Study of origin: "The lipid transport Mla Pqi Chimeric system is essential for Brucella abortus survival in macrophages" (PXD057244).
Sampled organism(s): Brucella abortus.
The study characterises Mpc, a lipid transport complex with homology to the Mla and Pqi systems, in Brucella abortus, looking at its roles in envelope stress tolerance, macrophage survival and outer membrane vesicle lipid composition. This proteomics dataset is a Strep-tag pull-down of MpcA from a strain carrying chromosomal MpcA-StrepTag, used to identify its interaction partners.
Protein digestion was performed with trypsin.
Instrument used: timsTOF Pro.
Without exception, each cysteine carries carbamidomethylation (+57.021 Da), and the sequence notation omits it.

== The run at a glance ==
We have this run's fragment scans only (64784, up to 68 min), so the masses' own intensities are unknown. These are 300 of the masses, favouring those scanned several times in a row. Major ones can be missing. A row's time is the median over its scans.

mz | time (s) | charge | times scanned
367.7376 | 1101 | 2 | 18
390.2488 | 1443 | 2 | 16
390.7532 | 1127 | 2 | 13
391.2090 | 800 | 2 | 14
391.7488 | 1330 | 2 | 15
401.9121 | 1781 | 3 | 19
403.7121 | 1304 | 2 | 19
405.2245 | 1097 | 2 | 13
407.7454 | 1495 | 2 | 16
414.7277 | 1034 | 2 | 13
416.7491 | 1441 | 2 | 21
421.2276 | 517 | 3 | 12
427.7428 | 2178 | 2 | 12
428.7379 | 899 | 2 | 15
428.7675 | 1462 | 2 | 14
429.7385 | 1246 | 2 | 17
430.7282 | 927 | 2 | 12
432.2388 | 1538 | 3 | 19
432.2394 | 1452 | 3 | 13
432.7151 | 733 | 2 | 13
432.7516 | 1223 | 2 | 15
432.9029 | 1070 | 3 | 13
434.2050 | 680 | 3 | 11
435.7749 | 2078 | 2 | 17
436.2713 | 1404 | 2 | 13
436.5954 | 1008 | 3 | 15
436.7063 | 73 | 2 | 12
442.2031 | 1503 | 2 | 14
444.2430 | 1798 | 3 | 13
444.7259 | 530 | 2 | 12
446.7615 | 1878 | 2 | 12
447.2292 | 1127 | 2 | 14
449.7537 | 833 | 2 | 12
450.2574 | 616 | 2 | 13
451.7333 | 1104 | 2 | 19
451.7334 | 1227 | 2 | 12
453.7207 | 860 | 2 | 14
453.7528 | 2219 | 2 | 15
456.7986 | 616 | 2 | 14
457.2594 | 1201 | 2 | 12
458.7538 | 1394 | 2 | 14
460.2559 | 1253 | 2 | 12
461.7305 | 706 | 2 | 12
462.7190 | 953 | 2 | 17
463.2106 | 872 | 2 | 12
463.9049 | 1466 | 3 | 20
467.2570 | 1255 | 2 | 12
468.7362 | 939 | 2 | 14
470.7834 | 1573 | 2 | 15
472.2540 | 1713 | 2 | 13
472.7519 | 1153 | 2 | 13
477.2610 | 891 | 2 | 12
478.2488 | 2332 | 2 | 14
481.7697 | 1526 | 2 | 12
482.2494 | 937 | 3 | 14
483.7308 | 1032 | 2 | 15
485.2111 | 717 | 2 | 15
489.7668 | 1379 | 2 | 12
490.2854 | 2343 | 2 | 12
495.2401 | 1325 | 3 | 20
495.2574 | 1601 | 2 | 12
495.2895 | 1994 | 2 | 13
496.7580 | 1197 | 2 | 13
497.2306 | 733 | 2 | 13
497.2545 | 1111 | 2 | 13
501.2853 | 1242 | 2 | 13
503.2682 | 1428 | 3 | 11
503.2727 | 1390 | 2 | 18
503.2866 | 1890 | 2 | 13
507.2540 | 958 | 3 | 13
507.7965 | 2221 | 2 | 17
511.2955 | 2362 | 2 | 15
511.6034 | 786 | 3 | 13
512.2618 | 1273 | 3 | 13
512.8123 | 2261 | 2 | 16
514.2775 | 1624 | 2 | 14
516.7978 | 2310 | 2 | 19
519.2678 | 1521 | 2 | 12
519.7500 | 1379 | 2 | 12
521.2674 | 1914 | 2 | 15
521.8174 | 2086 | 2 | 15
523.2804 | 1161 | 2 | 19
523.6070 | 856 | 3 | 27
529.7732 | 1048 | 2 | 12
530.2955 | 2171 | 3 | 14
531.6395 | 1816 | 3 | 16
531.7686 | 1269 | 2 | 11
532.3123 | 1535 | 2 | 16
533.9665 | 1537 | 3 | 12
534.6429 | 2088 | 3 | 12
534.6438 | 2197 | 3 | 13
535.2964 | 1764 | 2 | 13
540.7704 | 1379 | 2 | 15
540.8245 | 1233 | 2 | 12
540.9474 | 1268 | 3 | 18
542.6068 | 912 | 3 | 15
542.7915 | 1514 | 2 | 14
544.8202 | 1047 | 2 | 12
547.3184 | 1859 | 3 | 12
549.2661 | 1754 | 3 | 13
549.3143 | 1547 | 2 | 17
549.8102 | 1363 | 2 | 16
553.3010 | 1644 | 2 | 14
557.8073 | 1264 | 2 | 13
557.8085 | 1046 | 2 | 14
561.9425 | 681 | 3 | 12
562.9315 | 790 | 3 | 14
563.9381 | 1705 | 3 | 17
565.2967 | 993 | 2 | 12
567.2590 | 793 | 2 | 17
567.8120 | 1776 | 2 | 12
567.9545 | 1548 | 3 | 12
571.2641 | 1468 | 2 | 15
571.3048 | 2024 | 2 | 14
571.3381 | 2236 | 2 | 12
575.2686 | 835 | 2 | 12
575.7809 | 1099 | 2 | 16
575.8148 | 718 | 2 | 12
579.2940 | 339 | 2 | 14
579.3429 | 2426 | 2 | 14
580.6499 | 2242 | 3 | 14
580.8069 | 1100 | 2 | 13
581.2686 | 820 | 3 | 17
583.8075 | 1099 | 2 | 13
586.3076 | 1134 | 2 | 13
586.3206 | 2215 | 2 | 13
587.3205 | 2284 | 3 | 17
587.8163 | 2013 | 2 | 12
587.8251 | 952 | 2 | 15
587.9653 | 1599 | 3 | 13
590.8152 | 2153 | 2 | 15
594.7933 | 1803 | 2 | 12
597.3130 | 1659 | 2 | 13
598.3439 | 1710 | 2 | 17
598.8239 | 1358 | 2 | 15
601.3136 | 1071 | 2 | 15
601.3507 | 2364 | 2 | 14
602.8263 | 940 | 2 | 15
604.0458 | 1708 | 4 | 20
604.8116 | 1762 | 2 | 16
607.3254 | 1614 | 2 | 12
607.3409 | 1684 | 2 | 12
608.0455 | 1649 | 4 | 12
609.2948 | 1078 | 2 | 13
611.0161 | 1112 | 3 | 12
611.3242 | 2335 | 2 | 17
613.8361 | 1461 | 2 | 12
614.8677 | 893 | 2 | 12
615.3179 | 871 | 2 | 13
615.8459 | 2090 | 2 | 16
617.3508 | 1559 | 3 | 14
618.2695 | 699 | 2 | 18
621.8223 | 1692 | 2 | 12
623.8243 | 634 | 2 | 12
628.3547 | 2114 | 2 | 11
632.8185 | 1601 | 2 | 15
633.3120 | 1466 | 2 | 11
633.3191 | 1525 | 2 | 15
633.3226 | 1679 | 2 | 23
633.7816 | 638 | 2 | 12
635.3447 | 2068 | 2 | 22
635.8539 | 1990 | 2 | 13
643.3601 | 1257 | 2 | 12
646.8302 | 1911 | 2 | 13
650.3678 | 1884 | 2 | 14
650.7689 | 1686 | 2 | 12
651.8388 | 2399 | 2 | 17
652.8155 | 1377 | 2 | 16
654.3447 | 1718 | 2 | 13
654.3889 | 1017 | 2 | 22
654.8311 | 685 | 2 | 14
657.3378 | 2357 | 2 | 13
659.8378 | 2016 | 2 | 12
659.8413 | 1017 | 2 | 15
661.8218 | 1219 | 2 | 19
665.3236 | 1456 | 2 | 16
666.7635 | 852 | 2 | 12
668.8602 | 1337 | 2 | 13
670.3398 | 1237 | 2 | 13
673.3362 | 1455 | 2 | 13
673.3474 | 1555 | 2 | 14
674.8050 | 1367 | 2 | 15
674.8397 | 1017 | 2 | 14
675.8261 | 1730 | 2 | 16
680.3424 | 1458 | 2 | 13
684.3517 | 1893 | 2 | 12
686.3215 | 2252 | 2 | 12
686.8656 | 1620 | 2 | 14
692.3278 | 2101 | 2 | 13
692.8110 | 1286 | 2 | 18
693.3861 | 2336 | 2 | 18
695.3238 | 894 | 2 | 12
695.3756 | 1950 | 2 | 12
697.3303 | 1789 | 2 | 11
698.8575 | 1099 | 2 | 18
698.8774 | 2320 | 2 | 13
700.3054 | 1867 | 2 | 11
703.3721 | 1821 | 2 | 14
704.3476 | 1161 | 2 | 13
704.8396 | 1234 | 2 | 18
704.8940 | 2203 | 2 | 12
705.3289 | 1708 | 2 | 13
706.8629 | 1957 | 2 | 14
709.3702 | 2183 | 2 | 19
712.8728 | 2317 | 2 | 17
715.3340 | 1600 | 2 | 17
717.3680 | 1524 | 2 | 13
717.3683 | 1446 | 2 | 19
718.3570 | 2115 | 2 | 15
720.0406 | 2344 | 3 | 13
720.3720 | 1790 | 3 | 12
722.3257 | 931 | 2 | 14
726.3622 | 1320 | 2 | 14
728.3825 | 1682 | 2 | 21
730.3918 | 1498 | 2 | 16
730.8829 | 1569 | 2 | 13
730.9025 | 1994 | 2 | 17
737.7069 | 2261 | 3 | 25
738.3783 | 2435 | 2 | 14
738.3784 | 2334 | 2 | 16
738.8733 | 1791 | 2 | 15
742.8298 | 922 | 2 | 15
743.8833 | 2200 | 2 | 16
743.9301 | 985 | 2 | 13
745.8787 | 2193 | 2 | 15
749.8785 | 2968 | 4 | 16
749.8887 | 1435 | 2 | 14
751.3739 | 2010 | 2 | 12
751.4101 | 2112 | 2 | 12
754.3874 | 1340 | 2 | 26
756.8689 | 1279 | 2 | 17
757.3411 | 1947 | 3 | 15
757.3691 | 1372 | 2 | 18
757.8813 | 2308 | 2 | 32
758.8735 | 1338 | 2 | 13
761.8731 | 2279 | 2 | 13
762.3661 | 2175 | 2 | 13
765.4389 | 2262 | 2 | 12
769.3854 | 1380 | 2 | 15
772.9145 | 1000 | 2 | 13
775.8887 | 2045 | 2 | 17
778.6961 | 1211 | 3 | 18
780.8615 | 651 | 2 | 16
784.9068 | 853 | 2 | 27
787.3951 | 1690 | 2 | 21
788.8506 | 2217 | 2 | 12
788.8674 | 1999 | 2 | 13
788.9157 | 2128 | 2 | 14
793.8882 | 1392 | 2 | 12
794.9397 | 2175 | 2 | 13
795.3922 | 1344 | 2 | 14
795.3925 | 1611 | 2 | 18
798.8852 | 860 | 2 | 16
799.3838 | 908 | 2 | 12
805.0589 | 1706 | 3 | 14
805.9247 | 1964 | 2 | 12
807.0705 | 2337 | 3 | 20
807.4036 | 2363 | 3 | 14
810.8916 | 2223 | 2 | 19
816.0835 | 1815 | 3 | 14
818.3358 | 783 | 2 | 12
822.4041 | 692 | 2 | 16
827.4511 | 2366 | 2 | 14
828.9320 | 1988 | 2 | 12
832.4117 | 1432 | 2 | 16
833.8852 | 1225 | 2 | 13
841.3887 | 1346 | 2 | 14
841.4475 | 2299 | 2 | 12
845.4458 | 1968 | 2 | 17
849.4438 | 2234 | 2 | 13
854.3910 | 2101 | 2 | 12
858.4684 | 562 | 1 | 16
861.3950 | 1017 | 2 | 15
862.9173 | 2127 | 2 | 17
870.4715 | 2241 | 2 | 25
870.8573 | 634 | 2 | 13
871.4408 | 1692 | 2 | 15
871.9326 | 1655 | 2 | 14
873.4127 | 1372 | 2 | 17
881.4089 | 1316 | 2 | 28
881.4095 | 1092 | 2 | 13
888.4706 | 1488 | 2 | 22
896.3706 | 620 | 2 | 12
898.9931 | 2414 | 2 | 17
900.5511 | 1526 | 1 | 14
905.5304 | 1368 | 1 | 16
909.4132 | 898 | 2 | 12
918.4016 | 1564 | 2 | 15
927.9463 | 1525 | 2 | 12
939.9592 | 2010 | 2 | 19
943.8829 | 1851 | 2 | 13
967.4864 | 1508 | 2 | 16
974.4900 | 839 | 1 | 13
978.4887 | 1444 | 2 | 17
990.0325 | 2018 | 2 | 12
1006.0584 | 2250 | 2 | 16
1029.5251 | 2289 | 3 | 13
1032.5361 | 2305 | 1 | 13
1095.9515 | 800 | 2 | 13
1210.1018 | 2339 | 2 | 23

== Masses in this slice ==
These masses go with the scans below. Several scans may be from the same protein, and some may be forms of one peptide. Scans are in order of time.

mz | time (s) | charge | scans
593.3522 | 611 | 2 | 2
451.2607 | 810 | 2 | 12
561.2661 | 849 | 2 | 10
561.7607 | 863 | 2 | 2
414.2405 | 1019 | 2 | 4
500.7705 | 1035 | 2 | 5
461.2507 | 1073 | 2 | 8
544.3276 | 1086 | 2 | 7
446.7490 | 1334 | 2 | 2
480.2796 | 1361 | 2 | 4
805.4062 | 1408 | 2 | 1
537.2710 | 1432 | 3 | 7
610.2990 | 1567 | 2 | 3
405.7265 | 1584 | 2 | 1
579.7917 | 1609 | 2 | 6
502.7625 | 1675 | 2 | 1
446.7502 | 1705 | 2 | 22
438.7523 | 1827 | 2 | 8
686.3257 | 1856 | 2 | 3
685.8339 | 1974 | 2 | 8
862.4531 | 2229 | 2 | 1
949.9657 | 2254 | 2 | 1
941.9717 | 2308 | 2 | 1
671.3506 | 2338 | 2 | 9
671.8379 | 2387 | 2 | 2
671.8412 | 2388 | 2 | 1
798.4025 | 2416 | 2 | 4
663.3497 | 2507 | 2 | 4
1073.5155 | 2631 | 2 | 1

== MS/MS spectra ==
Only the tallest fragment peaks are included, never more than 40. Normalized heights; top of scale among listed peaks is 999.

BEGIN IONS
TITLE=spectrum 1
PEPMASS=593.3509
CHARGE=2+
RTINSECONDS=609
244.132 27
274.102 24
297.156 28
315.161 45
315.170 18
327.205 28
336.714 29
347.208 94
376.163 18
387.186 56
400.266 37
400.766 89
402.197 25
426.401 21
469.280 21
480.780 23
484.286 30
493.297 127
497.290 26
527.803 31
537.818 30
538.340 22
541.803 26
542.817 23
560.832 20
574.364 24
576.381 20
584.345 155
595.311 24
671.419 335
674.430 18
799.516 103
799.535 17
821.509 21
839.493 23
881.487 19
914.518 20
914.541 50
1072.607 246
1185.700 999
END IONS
Sequence: LSADKPKVATR 99%
Source protein: Transketolase (tkt, Q57BF3)
Marked peaks:
  274.102 internal SAD
  327.205 y6-18(2+)
  347.208 y3
  387.186 b4
  400.266 y7(2+)
  402.197 internal SADK
  469.280 internal DKPK
  484.286 y9-18(2+)
  493.297 y9(2+)
  497.290 b10-18(2+)
  527.803 y10-18(2+)
  574.364 y5
  584.345 precursor-18(2+)
  595.311 b6-17
  671.419 y6
  799.516 y7
  839.493 b8
  914.541 y8
  1072.607 y10
  1185.700 precursor

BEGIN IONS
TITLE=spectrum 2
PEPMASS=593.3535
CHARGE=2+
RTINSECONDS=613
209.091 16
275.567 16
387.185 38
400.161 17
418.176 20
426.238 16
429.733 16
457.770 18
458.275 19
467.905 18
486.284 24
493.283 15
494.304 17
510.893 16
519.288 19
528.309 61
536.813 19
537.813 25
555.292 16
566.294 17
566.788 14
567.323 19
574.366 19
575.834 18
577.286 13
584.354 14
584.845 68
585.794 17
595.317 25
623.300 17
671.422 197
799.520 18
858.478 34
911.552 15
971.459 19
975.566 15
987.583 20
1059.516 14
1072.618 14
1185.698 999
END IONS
The same precursor as scan 1 and at about the same time. The peaks in common include that scan's b4, y5, y6, y7 and y10.
Sequence: LSADKPKVATR 99%
Source protein: Transketolase (tkt, Q57BF3)
Marked peaks:
  387.185 b4
  457.770 y8(2+)
  458.275 y8(2+) 13C
  493.283 y9(2+)
  536.813 y10(2+)
  574.366 y5
  584.354 precursor-18(2+)
  584.845 precursor-17(2+)
  595.317 b6-17
  671.422 y6
  799.520 y7
  1072.618 y10
  1185.698 precursor

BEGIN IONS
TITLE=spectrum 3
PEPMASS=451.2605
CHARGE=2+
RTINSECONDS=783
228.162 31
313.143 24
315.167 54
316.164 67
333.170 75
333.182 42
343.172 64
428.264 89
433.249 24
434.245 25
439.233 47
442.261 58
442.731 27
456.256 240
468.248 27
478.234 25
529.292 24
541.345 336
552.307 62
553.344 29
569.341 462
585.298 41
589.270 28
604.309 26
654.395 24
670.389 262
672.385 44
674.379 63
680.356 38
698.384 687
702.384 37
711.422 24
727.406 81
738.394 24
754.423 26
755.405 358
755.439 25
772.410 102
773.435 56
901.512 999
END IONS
Sequence: ARDLLEGK 99%
Source protein: Transketolase (tkt, Q57BF3)
Marked peaks:
  315.167 y3-18
  333.182 y3
  343.172 b3
  428.264 a4
  439.233 b4-17
  456.256 b4
  541.345 a5
  552.307 b5-17
  569.341 b5
  670.389 a6
  674.379 y6
  698.384 b6
  727.406 a7
  755.405 b7
  901.512 precursor

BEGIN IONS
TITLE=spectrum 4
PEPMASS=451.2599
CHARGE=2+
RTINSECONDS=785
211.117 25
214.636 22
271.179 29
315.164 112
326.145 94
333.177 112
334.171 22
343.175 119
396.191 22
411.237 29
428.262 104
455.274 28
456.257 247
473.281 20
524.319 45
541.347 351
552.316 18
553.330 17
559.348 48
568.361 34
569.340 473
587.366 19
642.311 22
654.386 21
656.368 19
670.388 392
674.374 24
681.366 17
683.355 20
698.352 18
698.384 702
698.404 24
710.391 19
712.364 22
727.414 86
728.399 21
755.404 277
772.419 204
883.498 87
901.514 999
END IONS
The same precursor as scan 3 and at about the same time. Recurring here: scan 3's b3, b4, b5, b6, b7, y3 and y6.
Sequence: ARDLLEGK 99%
Source protein: Transketolase (tkt, Q57BF3)
Marked peaks:
  211.117 b2-17
  315.164 y3-18
  326.145 b3-17
  333.177 y3
  343.175 b3
  428.262 a4
  456.257 b4
  541.347 a5
  552.316 b5-17
  559.348 y5
  569.340 b5
  656.368 y6-18
  670.388 a6
  674.374 y6
  698.384 b6
  727.414 a7
  755.404 b7
  901.514 precursor

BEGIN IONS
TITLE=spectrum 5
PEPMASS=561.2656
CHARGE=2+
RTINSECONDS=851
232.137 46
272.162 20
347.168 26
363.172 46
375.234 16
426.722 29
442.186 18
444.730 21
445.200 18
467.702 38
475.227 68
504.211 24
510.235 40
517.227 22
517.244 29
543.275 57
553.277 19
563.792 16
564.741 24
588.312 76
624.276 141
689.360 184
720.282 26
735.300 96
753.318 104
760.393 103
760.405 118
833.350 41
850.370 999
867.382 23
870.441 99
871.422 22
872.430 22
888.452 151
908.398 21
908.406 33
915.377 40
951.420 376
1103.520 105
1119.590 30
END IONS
Sequence: AVTPENYDGR 99%
Source protein: Transketolase (tkt, Q57BF3)
Marked peaks:
  272.162 b3
  347.168 y3
  467.702 y8-17(2+)
  504.211 internal PENY
  510.235 y4
  624.276 y5
  735.300 y6-18
  753.318 y6
  833.350 y7-17
  850.370 y7
  951.420 y8
Likely also present: YAQATINADR [z=2] - y4 475.227, y5 588.312, y6 689.360, y7 760.393, y8 888.452

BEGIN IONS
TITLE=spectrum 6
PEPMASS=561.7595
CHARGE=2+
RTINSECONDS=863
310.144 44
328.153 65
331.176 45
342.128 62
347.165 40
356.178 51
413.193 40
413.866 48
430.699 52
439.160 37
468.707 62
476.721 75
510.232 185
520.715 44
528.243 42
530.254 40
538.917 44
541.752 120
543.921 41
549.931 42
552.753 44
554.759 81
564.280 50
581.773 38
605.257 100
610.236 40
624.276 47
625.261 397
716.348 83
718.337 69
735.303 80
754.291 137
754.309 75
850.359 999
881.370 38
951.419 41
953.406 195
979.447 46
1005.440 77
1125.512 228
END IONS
Sequence: AVTPENYDGR via the M+1 peak 35%; alternatively other 65%
Source protein: Transketolase (tkt, Q57BF3), if the peptide is right
Marked peaks:
  328.153 internal TPE
  347.165 y3
  510.232 y4
  552.753 precursor-17(2+)
  624.276 y5
  735.303 y6-18
  951.419 y8

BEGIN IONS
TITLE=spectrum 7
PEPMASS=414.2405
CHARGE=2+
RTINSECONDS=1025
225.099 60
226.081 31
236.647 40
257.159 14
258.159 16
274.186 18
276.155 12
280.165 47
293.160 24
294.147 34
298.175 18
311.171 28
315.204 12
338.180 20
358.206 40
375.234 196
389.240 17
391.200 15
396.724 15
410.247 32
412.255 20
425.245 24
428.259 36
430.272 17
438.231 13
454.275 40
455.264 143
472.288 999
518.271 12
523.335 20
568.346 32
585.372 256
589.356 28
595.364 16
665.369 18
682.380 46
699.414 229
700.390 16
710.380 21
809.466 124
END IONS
Sequence: QNLPTVR 99%
Source protein: Transketolase (tkt, Q57BF3)
Marked peaks:
  225.099 b2-18
  226.081 b2-17
  236.647 y4(2+)
  257.159 y2-17
  274.186 y2
  280.165 internal PTV-18
  298.175 internal PTV
  338.180 b3-18
  358.206 y3-17
  375.234 y3
  454.275 y4-18
  455.264 y4-17
  472.288 y4
  568.346 y5-17
  585.372 y5
  699.414 y6

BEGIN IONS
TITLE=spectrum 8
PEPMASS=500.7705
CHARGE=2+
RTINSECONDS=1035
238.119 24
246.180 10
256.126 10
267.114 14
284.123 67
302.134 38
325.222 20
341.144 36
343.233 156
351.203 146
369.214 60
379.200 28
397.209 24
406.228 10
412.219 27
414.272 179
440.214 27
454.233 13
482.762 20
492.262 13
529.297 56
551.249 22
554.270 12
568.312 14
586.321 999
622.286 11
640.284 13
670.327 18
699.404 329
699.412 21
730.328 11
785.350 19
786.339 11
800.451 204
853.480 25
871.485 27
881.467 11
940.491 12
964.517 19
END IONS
Sequence: EATIGDAPVK 99%
Source protein: Transketolase (tkt, Q57BF3)
Marked peaks:
  246.180 y2
  284.123 b3-18
  302.134 b3
  325.222 y3-18
  341.144 internal GDAP
  343.233 y3
  397.209 b4-18
  414.272 y4
  454.233 b5-18
  529.297 y5
  568.312 y6-18
  586.321 y6
  699.404 y7
  800.451 y8
  853.480 y9-18
  871.485 y9

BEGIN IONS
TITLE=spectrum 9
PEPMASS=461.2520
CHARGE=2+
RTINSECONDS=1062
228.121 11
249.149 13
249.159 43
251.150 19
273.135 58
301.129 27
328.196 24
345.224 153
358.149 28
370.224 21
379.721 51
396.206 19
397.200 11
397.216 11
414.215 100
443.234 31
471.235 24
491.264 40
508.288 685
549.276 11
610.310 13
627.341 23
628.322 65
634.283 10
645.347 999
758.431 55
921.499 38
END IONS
Sequence: YIHYGIR 99%
Source protein: Transketolase (tkt, Q57BF3)
Marked peaks:
  249.159 a2
  251.150 internal IH
  273.135 internal HY-28
  301.129 internal HY
  328.196 y3-17
  345.224 y3
  358.149 internal HYG
  379.721 y6(2+)
  396.206 b3-18
  414.215 b3
  471.235 internal IHYG
  491.264 y4-17
  508.288 y4
  628.322 y5-17
  645.347 y5
  758.431 y6
  921.499 precursor

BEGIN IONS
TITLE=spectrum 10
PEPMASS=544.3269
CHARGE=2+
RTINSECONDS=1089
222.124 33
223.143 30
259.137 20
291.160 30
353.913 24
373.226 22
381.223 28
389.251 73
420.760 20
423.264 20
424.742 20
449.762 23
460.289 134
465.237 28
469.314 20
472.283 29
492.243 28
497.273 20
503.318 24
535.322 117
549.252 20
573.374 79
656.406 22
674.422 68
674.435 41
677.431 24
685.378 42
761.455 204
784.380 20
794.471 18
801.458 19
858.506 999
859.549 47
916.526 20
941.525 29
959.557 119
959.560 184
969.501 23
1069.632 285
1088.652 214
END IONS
Sequence: KTPSTLALTR 99%
Source protein: Transketolase (tkt, Q57BF3)
Marked peaks:
  389.251 y3
  460.289 y4
  497.273 b5-18
  535.322 precursor-18(2+)
  573.374 y5
  656.406 y6-18
  674.422 y6
  761.455 y7
  858.506 y8
  959.557 y9

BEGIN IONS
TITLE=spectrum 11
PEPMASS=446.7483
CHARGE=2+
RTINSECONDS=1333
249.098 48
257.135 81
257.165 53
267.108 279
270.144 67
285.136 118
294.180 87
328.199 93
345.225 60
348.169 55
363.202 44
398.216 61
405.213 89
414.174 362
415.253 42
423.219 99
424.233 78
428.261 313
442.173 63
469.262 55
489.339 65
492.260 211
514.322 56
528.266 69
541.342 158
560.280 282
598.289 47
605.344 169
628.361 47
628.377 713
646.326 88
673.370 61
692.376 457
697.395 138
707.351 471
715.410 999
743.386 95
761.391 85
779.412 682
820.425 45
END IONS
Sequence: LSSLM(+15.99)GIR 99%
Source protein: Transketolase (tkt, Q57BF3)
Marked peaks:
  270.144 b3-18
  328.199 y3-17
  345.225 y3
  428.261 y4-64
  492.260 y4
  541.342 y5-64
  605.344 y5
  628.377 y6-64
  692.376 y6
  715.410 y7-64
  761.391 y7-18
  779.412 y7

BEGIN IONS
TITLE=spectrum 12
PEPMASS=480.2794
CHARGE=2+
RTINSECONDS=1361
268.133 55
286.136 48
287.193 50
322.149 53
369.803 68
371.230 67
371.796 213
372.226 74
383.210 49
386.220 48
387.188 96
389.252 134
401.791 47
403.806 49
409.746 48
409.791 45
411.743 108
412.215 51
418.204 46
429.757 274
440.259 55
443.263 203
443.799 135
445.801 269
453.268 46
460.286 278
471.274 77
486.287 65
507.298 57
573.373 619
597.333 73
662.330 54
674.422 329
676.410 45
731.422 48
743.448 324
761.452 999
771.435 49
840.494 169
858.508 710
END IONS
Against scan 10, this peptide measures about 128.10 Da lighter. Recurring here: scan 10's y3, y4, y5, y6, y7 and y8.
Sequence: TPSTLALTR 99%
Source protein: Transketolase (tkt, Q57BF3)
Marked peaks:
  268.133 b3-18
  286.136 b3
  287.193 y5(2+)
  372.226 y3-17
  387.188 b4
  389.252 y3
  429.757 y8(2+)
  443.263 y4-17
  460.286 y4
  471.274 precursor-18(2+)
  573.373 y5
  674.422 y6
  743.448 y7-18
  761.452 y7
  840.494 y8-18
  858.508 y8

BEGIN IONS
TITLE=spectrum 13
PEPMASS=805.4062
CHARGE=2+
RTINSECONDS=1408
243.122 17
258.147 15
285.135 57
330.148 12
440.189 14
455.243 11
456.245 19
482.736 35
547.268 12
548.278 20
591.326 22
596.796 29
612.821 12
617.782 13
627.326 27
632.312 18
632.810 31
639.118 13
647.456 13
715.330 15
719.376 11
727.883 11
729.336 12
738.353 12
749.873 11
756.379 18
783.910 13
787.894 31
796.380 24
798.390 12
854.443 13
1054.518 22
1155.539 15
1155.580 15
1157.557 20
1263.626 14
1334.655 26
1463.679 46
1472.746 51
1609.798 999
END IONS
Sequence: HFGITAEHAVEAAEK 99%
Source protein: Transketolase (tkt, Q57BF3)
Marked peaks:
  258.147 y2-18
  285.135 b2
  455.243 b4
  482.736 b9(2+)
  547.268 y5
  596.796 b11(2+)
  627.326 b6
  632.312 b12(2+)
  738.353 b7-18
  756.379 b7
  854.443 y8
  1054.518 y10
  1155.580 y11
  1263.626 b12
  1334.655 b13
  1463.679 b14
  1472.746 y14
  1609.798 precursor

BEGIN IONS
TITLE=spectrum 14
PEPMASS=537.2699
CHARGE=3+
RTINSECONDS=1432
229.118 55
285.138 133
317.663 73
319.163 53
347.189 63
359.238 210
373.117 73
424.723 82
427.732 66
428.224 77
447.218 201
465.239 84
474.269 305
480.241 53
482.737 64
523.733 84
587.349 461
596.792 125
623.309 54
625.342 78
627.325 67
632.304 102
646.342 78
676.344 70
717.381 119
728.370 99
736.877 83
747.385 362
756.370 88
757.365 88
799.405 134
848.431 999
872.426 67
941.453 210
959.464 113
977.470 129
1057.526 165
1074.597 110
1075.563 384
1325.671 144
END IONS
Same neutral mass as scan 13, in a different charge state and at about the same time. The peaks in common include scan 13's b2, b6, b7, b9(2+), b11(2+) and b12(2+).
Sequence: HFGITAEHAVEAAEK 99%
Source protein: Transketolase (tkt, Q57BF3)
Marked peaks:
  285.138 b2
  347.189 y3
  447.218 b8(2+)
  482.737 b9(2+)
  596.792 b11(2+)
  623.309 b12-18(2+)
  627.325 b6
  632.304 b12(2+)
  646.342 y6
  717.381 y7
  728.370 y14-17(2+)
  736.877 y14(2+)
  756.370 b7
  1325.671 y13

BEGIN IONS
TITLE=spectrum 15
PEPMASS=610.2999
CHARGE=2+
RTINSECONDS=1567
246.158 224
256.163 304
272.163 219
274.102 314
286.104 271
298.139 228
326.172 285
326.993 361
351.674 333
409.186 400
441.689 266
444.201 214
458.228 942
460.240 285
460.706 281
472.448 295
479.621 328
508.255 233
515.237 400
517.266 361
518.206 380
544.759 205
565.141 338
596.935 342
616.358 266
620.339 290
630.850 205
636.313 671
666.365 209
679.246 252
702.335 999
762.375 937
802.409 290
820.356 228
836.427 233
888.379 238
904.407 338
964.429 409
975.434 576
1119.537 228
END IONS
Sequence: none found

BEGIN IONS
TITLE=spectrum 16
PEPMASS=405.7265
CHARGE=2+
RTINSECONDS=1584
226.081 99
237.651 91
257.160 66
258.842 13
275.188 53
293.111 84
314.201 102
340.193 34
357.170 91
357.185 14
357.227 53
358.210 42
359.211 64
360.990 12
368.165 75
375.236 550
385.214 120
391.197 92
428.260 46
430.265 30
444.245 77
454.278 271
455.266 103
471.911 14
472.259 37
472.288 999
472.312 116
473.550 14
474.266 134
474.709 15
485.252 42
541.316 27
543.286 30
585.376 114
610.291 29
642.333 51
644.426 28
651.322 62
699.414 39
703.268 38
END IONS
Relative to scan 7, this peptide measures about 17.03 Da lighter. Shared peaks include scan 7's y3, y4, y5 and y6.
Sequence: (-17.03)-QNLPTVR 99%
Source protein: Transketolase (tkt, Q57BF3)
Marked peaks:
  226.081 b2
  257.160 y2-17
  357.227 y3-18
  358.210 y3-17
  375.236 y3
  454.278 y4-18
  455.266 y4-17
  472.288 y4
  585.376 y5
  699.414 y6

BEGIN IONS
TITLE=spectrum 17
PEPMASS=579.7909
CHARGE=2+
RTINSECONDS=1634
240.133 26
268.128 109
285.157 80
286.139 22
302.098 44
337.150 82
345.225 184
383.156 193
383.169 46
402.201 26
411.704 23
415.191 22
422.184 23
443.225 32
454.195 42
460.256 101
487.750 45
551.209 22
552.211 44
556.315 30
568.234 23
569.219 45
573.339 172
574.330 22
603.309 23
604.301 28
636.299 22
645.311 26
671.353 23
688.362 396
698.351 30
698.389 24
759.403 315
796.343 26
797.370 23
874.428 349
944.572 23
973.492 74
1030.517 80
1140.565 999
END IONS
Sequence: no reliable match

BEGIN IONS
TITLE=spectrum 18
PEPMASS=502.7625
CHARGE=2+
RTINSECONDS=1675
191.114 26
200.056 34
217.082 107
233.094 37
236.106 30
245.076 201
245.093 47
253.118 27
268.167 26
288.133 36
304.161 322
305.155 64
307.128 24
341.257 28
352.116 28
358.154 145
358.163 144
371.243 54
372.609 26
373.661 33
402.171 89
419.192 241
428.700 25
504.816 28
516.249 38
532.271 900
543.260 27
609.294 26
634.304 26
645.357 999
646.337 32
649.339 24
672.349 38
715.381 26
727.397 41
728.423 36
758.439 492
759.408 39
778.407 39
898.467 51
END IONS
Sequence: no confident match
Seems to contain ions of: DELIIDER [z=2] - b2 245.076, y2 304.161, b3 358.163, y3 419.192, y4 532.271, y5 645.357, y6 758.439

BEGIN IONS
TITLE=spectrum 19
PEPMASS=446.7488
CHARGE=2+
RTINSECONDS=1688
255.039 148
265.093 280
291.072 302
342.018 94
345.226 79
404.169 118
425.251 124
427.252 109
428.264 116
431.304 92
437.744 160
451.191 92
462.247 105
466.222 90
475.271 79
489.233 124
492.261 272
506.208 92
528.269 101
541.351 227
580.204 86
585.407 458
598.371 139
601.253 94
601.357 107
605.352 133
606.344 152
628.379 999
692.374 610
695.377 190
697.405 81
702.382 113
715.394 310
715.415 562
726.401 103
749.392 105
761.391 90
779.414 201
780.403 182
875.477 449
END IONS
Same precursor as scan 11, but 6 min later. Shared peaks include scan 11's y3, y4, y5, y6 and y7.
Sequence: LSSLM(+15.99)GIR 99%
Source protein: Transketolase (tkt, Q57BF3)
Marked peaks:
  345.226 y3
  428.264 y4-64
  437.744 precursor-18(2+)
  492.261 y4
  541.351 y5-64
  605.352 y5
  628.379 y6-64
  692.374 y6
  715.415 y7-64
  761.391 y7-18
  779.414 y7

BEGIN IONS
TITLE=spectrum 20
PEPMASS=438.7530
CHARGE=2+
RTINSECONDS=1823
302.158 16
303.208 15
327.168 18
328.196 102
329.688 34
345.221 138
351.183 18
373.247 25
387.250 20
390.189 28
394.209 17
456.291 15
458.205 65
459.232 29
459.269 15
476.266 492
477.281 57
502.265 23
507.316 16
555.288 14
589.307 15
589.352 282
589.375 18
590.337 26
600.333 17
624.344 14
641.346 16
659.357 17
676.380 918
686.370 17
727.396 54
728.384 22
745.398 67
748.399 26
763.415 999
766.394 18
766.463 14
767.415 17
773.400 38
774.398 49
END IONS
Relative to scan 11, this peptide measures about 15.99 Da lighter. Shared peaks include scan 11's y3. Moved by the same mass: scan 11's y4 to 476.266, y5 to 589.352, y6 to 676.380, y7 to 763.415.
Sequence: LSSLMGIR 99%
Source protein: Transketolase (tkt, Q57BF3)
Marked peaks:
  328.196 y3-17
  329.688 y6-18(2+)
  345.221 y3
  459.232 y4-17
  476.266 y4
  589.307 b6
  589.352 y5
  659.357 y6-17
  676.380 y6
  745.398 y7-18
  763.415 y7

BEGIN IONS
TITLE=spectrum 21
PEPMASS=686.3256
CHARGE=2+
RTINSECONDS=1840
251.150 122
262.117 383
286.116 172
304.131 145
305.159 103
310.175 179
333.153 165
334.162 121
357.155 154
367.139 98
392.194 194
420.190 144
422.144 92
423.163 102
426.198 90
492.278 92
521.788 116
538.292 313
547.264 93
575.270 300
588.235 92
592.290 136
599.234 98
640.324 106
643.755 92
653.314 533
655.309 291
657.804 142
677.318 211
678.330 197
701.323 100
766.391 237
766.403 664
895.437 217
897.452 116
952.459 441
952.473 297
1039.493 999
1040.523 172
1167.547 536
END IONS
Sequence: GFGASGEIN(+0.98)DLYK 98%
Source protein: Transketolase (tkt, Q57BF3)
Marked peaks:
  262.117 b3
  305.159 a4
  310.175 y2
  333.153 b4
  392.194 a5
  420.190 b5
  538.292 y4
  575.270 y11-18(2+)
  588.235 b7-18
  653.314 y5
  657.804 y12(2+)
  677.318 precursor-18(2+)
  701.323 b8-18
  766.403 y6
  895.437 y7
  952.459 y8
  1039.493 y9
  1167.547 y11

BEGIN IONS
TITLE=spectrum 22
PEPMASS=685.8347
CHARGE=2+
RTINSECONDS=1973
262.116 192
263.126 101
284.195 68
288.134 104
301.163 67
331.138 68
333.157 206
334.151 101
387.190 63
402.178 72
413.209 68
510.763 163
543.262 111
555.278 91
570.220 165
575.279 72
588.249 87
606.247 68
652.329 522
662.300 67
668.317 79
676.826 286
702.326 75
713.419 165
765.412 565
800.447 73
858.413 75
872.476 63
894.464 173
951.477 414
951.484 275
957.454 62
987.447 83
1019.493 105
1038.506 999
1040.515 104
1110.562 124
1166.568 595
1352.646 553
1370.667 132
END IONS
Relative to scan 21, the neutral mass is about 0.98 Da lighter. Shared peaks include that scan's b3 and b4. Moved by the same mass: scan 21's y5 to 652.329, y6 to 765.412, y7 to 894.464, y8 to 951.477, y9 to 1038.506.
Sequence: GFGASGEINDLYK 99%
Source protein: Transketolase (tkt, Q57BF3)
Marked peaks:
  262.116 b3
  333.157 b4
  387.190 internal SGEI
  402.178 b5-18
  555.278 y10(2+)
  575.279 y11-17(2+)
  588.249 b7-18
  606.247 b7
  652.329 y5
  676.826 precursor-18(2+)
  765.412 y6
  894.464 y7
  951.477 y8
  1038.506 y9
  1166.568 y11

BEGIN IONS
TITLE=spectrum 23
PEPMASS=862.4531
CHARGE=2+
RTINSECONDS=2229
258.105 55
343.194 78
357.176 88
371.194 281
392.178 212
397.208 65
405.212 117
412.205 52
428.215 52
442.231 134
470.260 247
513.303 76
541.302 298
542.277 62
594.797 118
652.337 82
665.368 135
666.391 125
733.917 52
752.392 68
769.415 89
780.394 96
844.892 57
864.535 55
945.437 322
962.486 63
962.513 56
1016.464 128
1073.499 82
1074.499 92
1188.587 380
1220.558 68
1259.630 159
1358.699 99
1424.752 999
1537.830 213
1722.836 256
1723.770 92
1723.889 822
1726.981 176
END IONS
Sequence: GELPSGFDAAIVEYKK 90%
Source protein: Transketolase (tkt, Q57BF3)
Marked peaks:
  371.194 internal DAAI
  397.208 b4
  666.391 y5
  769.415 y14(2+)
  780.394 b15-18(2+)
  945.437 b10
  1424.752 y13
  1537.830 y14
  1723.889 precursor

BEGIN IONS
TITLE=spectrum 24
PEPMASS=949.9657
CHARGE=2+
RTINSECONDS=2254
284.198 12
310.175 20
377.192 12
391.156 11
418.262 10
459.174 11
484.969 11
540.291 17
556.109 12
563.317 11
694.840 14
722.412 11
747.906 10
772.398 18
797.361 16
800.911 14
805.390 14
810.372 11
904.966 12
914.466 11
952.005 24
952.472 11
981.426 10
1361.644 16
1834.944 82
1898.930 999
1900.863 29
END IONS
Sequence: M(+15.99)RGELPSGFDAAIVEYK 60%; alternatively other 40%
Source protein: Transketolase (tkt, Q57BF3), if the peptide is right
Marked peaks:
  310.175 y2
  722.412 y6
  1361.644 b13
  1898.930 precursor

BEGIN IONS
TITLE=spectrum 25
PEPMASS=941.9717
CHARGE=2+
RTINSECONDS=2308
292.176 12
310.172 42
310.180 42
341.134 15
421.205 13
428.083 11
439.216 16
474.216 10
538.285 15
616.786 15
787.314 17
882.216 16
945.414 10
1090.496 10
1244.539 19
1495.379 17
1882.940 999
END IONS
Sequence: MRGELPSGFDAAIVEYK 90%
Source protein: Transketolase (tkt, Q57BF3)
Marked peaks:
  310.180 y2
  421.205 y3-18
  439.216 y3
  474.216 b4
  538.285 y4
  616.786 b12(2+)
  1090.496 b10
  1882.940 precursor

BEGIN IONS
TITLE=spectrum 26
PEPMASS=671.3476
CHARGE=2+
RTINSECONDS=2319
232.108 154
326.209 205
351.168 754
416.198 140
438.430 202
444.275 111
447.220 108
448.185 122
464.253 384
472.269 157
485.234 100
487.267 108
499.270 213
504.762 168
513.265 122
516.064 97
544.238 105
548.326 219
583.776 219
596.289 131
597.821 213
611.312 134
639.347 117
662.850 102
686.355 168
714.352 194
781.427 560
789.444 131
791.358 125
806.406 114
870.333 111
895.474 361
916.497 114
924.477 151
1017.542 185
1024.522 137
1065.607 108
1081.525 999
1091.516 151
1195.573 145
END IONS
Sequence: FIGENGIFIGM(+15.99)K 99%
Source protein: Transketolase (tkt, Q57BF3)
Marked peaks:
  351.168 y3
  447.220 b4
  464.253 y4
  544.238 b5-17
  597.821 y11(2+)
  611.312 y5
  639.347 precursor-64(2+)
  714.352 b7-17
  781.427 y7
  895.474 y8
  1024.522 y9
  1081.525 y10
  1195.573 b11

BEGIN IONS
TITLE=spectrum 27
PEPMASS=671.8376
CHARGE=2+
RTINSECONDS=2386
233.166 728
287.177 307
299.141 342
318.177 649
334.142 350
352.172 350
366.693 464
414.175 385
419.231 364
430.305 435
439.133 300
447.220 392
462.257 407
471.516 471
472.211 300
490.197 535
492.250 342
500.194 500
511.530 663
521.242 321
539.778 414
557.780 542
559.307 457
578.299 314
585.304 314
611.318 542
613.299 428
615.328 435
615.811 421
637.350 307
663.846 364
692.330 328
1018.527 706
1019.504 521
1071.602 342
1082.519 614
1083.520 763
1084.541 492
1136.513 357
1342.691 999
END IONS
Sequence: FIGEN(+0.98)GIFIGM(+15.99)K 25%; alternatively other 75%
Source protein: Transketolase (tkt, Q57BF3), if the peptide is right
Marked peaks:
  233.166 a2
  318.177 b3
  334.142 y3-17
  419.231 a4
  447.220 b4
  611.318 y5
  1018.527 y10-64
  1082.519 y10
  1083.520 y10 13C

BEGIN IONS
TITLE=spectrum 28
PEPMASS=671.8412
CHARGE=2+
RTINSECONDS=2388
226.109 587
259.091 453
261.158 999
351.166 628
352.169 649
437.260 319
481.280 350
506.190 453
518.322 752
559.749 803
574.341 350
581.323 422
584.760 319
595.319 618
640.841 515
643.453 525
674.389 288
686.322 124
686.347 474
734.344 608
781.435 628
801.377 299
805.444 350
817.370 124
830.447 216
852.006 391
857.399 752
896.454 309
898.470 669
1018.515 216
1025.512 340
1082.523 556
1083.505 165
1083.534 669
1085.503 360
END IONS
Against scan 26, the neutral mass is about 0.99 Da heavier. Recurring here: that scan's y3 and y7. Moved by the same mass: that scan's y8 to 896.454, y9 to 1025.512, y10 to 1082.523.
Sequence: FIGEN(+0.98)GIFIGM(+15.99)K 80%; alternatively other 20%
Source protein: Transketolase (tkt, Q57BF3), if the peptide is right
Marked peaks:
  261.158 b2
  351.166 y3
  781.435 y7
  896.454 y8
  1025.512 y9
  1082.523 y10
  1083.534 y10 13C

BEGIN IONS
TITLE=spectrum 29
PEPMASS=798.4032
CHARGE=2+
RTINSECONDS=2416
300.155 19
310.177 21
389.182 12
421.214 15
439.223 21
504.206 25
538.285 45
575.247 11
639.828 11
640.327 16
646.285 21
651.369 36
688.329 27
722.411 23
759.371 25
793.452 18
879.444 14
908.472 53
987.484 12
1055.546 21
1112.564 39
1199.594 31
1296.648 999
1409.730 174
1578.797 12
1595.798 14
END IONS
Against scan 23, this peptide measures about 128.10 Da lighter. Shifted by that mass: that scan's y5 to 538.285 (y4 here), y13 to 1296.648 (y12 here), y14 to 1409.730 (y13 here).
Sequence: GELPSGFDAAIVEYK 99%
Source protein: Transketolase (tkt, Q57BF3)
Marked peaks:
  300.155 b3
  310.177 y2
  389.182 internal PSGF
  421.214 y3-18
  439.223 y3
  504.206 internal PSGFD
  538.285 y4
  575.247 internal PSGFDA
  639.828 y12-18(2+)
  640.327 y12-18(2+) 13C
  651.369 y5
  688.329 b7
  722.411 y6
  793.452 y7
  908.472 y8
  1055.546 y9
  1112.564 y10
  1199.594 y11
  1296.648 y12
  1409.730 y13
  1595.798 precursor

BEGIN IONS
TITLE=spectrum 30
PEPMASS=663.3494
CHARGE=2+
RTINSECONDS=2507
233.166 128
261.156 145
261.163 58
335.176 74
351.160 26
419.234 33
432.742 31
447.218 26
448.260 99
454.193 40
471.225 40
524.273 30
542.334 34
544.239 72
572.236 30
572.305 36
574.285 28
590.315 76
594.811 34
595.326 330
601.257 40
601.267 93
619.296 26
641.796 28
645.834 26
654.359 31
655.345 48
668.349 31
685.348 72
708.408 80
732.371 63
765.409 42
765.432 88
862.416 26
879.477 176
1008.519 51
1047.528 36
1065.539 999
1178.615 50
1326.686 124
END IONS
Compared with scan 26, the neutral mass is about 16.00 Da lighter. Shared peaks include scan 26's b4. Shifted by that mass: that scan's y3 to 335.176, y4 to 448.260, y5 to 595.326, y7 to 765.432, y8 to 879.477.
Sequence: FIGENGIFIGMK 99%
Source protein: Transketolase (tkt, Q57BF3)
Marked peaks:
  233.166 a2
  261.163 b2
  335.176 y3
  447.218 b4
  448.260 y4
  524.273 y10-18(2+)
  544.239 b5-17
  595.326 y5
  601.257 b6-17
  708.408 y6
  765.432 y7
  879.477 y8
  1008.519 y9
  1047.528 y10-18
  1065.539 y10
  1178.615 y11

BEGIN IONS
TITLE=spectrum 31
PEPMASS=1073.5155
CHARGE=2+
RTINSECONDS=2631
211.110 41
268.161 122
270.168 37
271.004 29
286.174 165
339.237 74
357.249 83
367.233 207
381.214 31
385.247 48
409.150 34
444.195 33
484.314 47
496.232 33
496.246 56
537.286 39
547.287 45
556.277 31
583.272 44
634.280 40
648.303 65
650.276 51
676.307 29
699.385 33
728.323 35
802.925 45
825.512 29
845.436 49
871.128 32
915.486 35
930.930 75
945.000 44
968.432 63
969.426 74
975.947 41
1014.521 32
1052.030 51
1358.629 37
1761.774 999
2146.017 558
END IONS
Sequence: VVSVPCFELFEQQSDAYK 90%
Source protein: Transketolase (tkt, Q57BF3)
Marked peaks:
  268.161 b3-18
  286.174 b3
  357.249 a4
  367.233 b4-18
  381.214 y3
  385.247 b4
  444.195 internal SVPC
  496.246 y4
  583.272 y5
  930.930 y15(2+)
  968.432 y8
  1761.774 y14
  2146.017 precursor

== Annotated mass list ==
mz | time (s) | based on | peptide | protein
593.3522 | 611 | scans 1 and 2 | LSADKPKVATR | tkt
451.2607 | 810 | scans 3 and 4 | ARDLLEGK | tkt
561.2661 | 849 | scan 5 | AVTPENYDGR | tkt
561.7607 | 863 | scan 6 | AVTPENYDGR via the M+1 peak (only a guess) | tkt, if the peptide is right
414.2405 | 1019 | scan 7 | QNLPTVR | tkt
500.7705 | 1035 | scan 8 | EATIGDAPVK | tkt
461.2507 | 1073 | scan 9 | YIHYGIR | tkt
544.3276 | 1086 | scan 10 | KTPSTLALTR | tkt
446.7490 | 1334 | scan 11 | LSSLM(+15.99)GIR | tkt
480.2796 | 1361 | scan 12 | TPSTLALTR | tkt
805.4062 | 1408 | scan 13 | HFGITAEHAVEAAEK | tkt
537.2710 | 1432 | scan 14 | HFGITAEHAVEAAEK | tkt
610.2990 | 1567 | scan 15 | unknown | -
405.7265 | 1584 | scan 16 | (-17.03)-QNLPTVR | tkt
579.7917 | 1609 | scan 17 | unknown | -
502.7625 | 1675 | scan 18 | unknown | -
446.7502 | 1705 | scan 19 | LSSLM(+15.99)GIR | tkt
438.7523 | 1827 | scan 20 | LSSLMGIR | tkt
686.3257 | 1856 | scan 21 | GFGASGEIN(+0.98)DLYK | tkt
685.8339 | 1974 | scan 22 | GFGASGEINDLYK | tkt
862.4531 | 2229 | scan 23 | GELPSGFDAAIVEYKK | tkt
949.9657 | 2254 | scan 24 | M(+15.99)RGELPSGFDAAIVEYK (uncertain) | tkt, if the peptide is right
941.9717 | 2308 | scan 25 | MRGELPSGFDAAIVEYK | tkt
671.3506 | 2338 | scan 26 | FIGENGIFIGM(+15.99)K | tkt
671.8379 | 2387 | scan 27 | FIGEN(+0.98)GIFIGM(+15.99)K (only a guess) | tkt, if the peptide is right
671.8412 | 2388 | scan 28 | FIGEN(+0.98)GIFIGM(+15.99)K (uncertain) | tkt, if the peptide is right
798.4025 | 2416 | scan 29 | GELPSGFDAAIVEYK | tkt
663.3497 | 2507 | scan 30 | FIGENGIFIGMK | tkt
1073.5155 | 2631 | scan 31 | VVSVPCFELFEQQSDAYK | tkt

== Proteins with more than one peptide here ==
- Scans 1, 2, 3, 4, 5, 7, 8, 9, 10, 11, 12, 13, 14, 16, 19, 20, 21, 22, 23, 25, 26, 29, 30 and 31: 16 peptides of Transketolase (tkt, Q57BF3). These scans cover residues 326-343, 345-355, 392-408, 445-452, 509-525, 565-572, 578-605 and 619-658 of its 663 residues. Scans 6, 24, 27 and 28 may belong here too.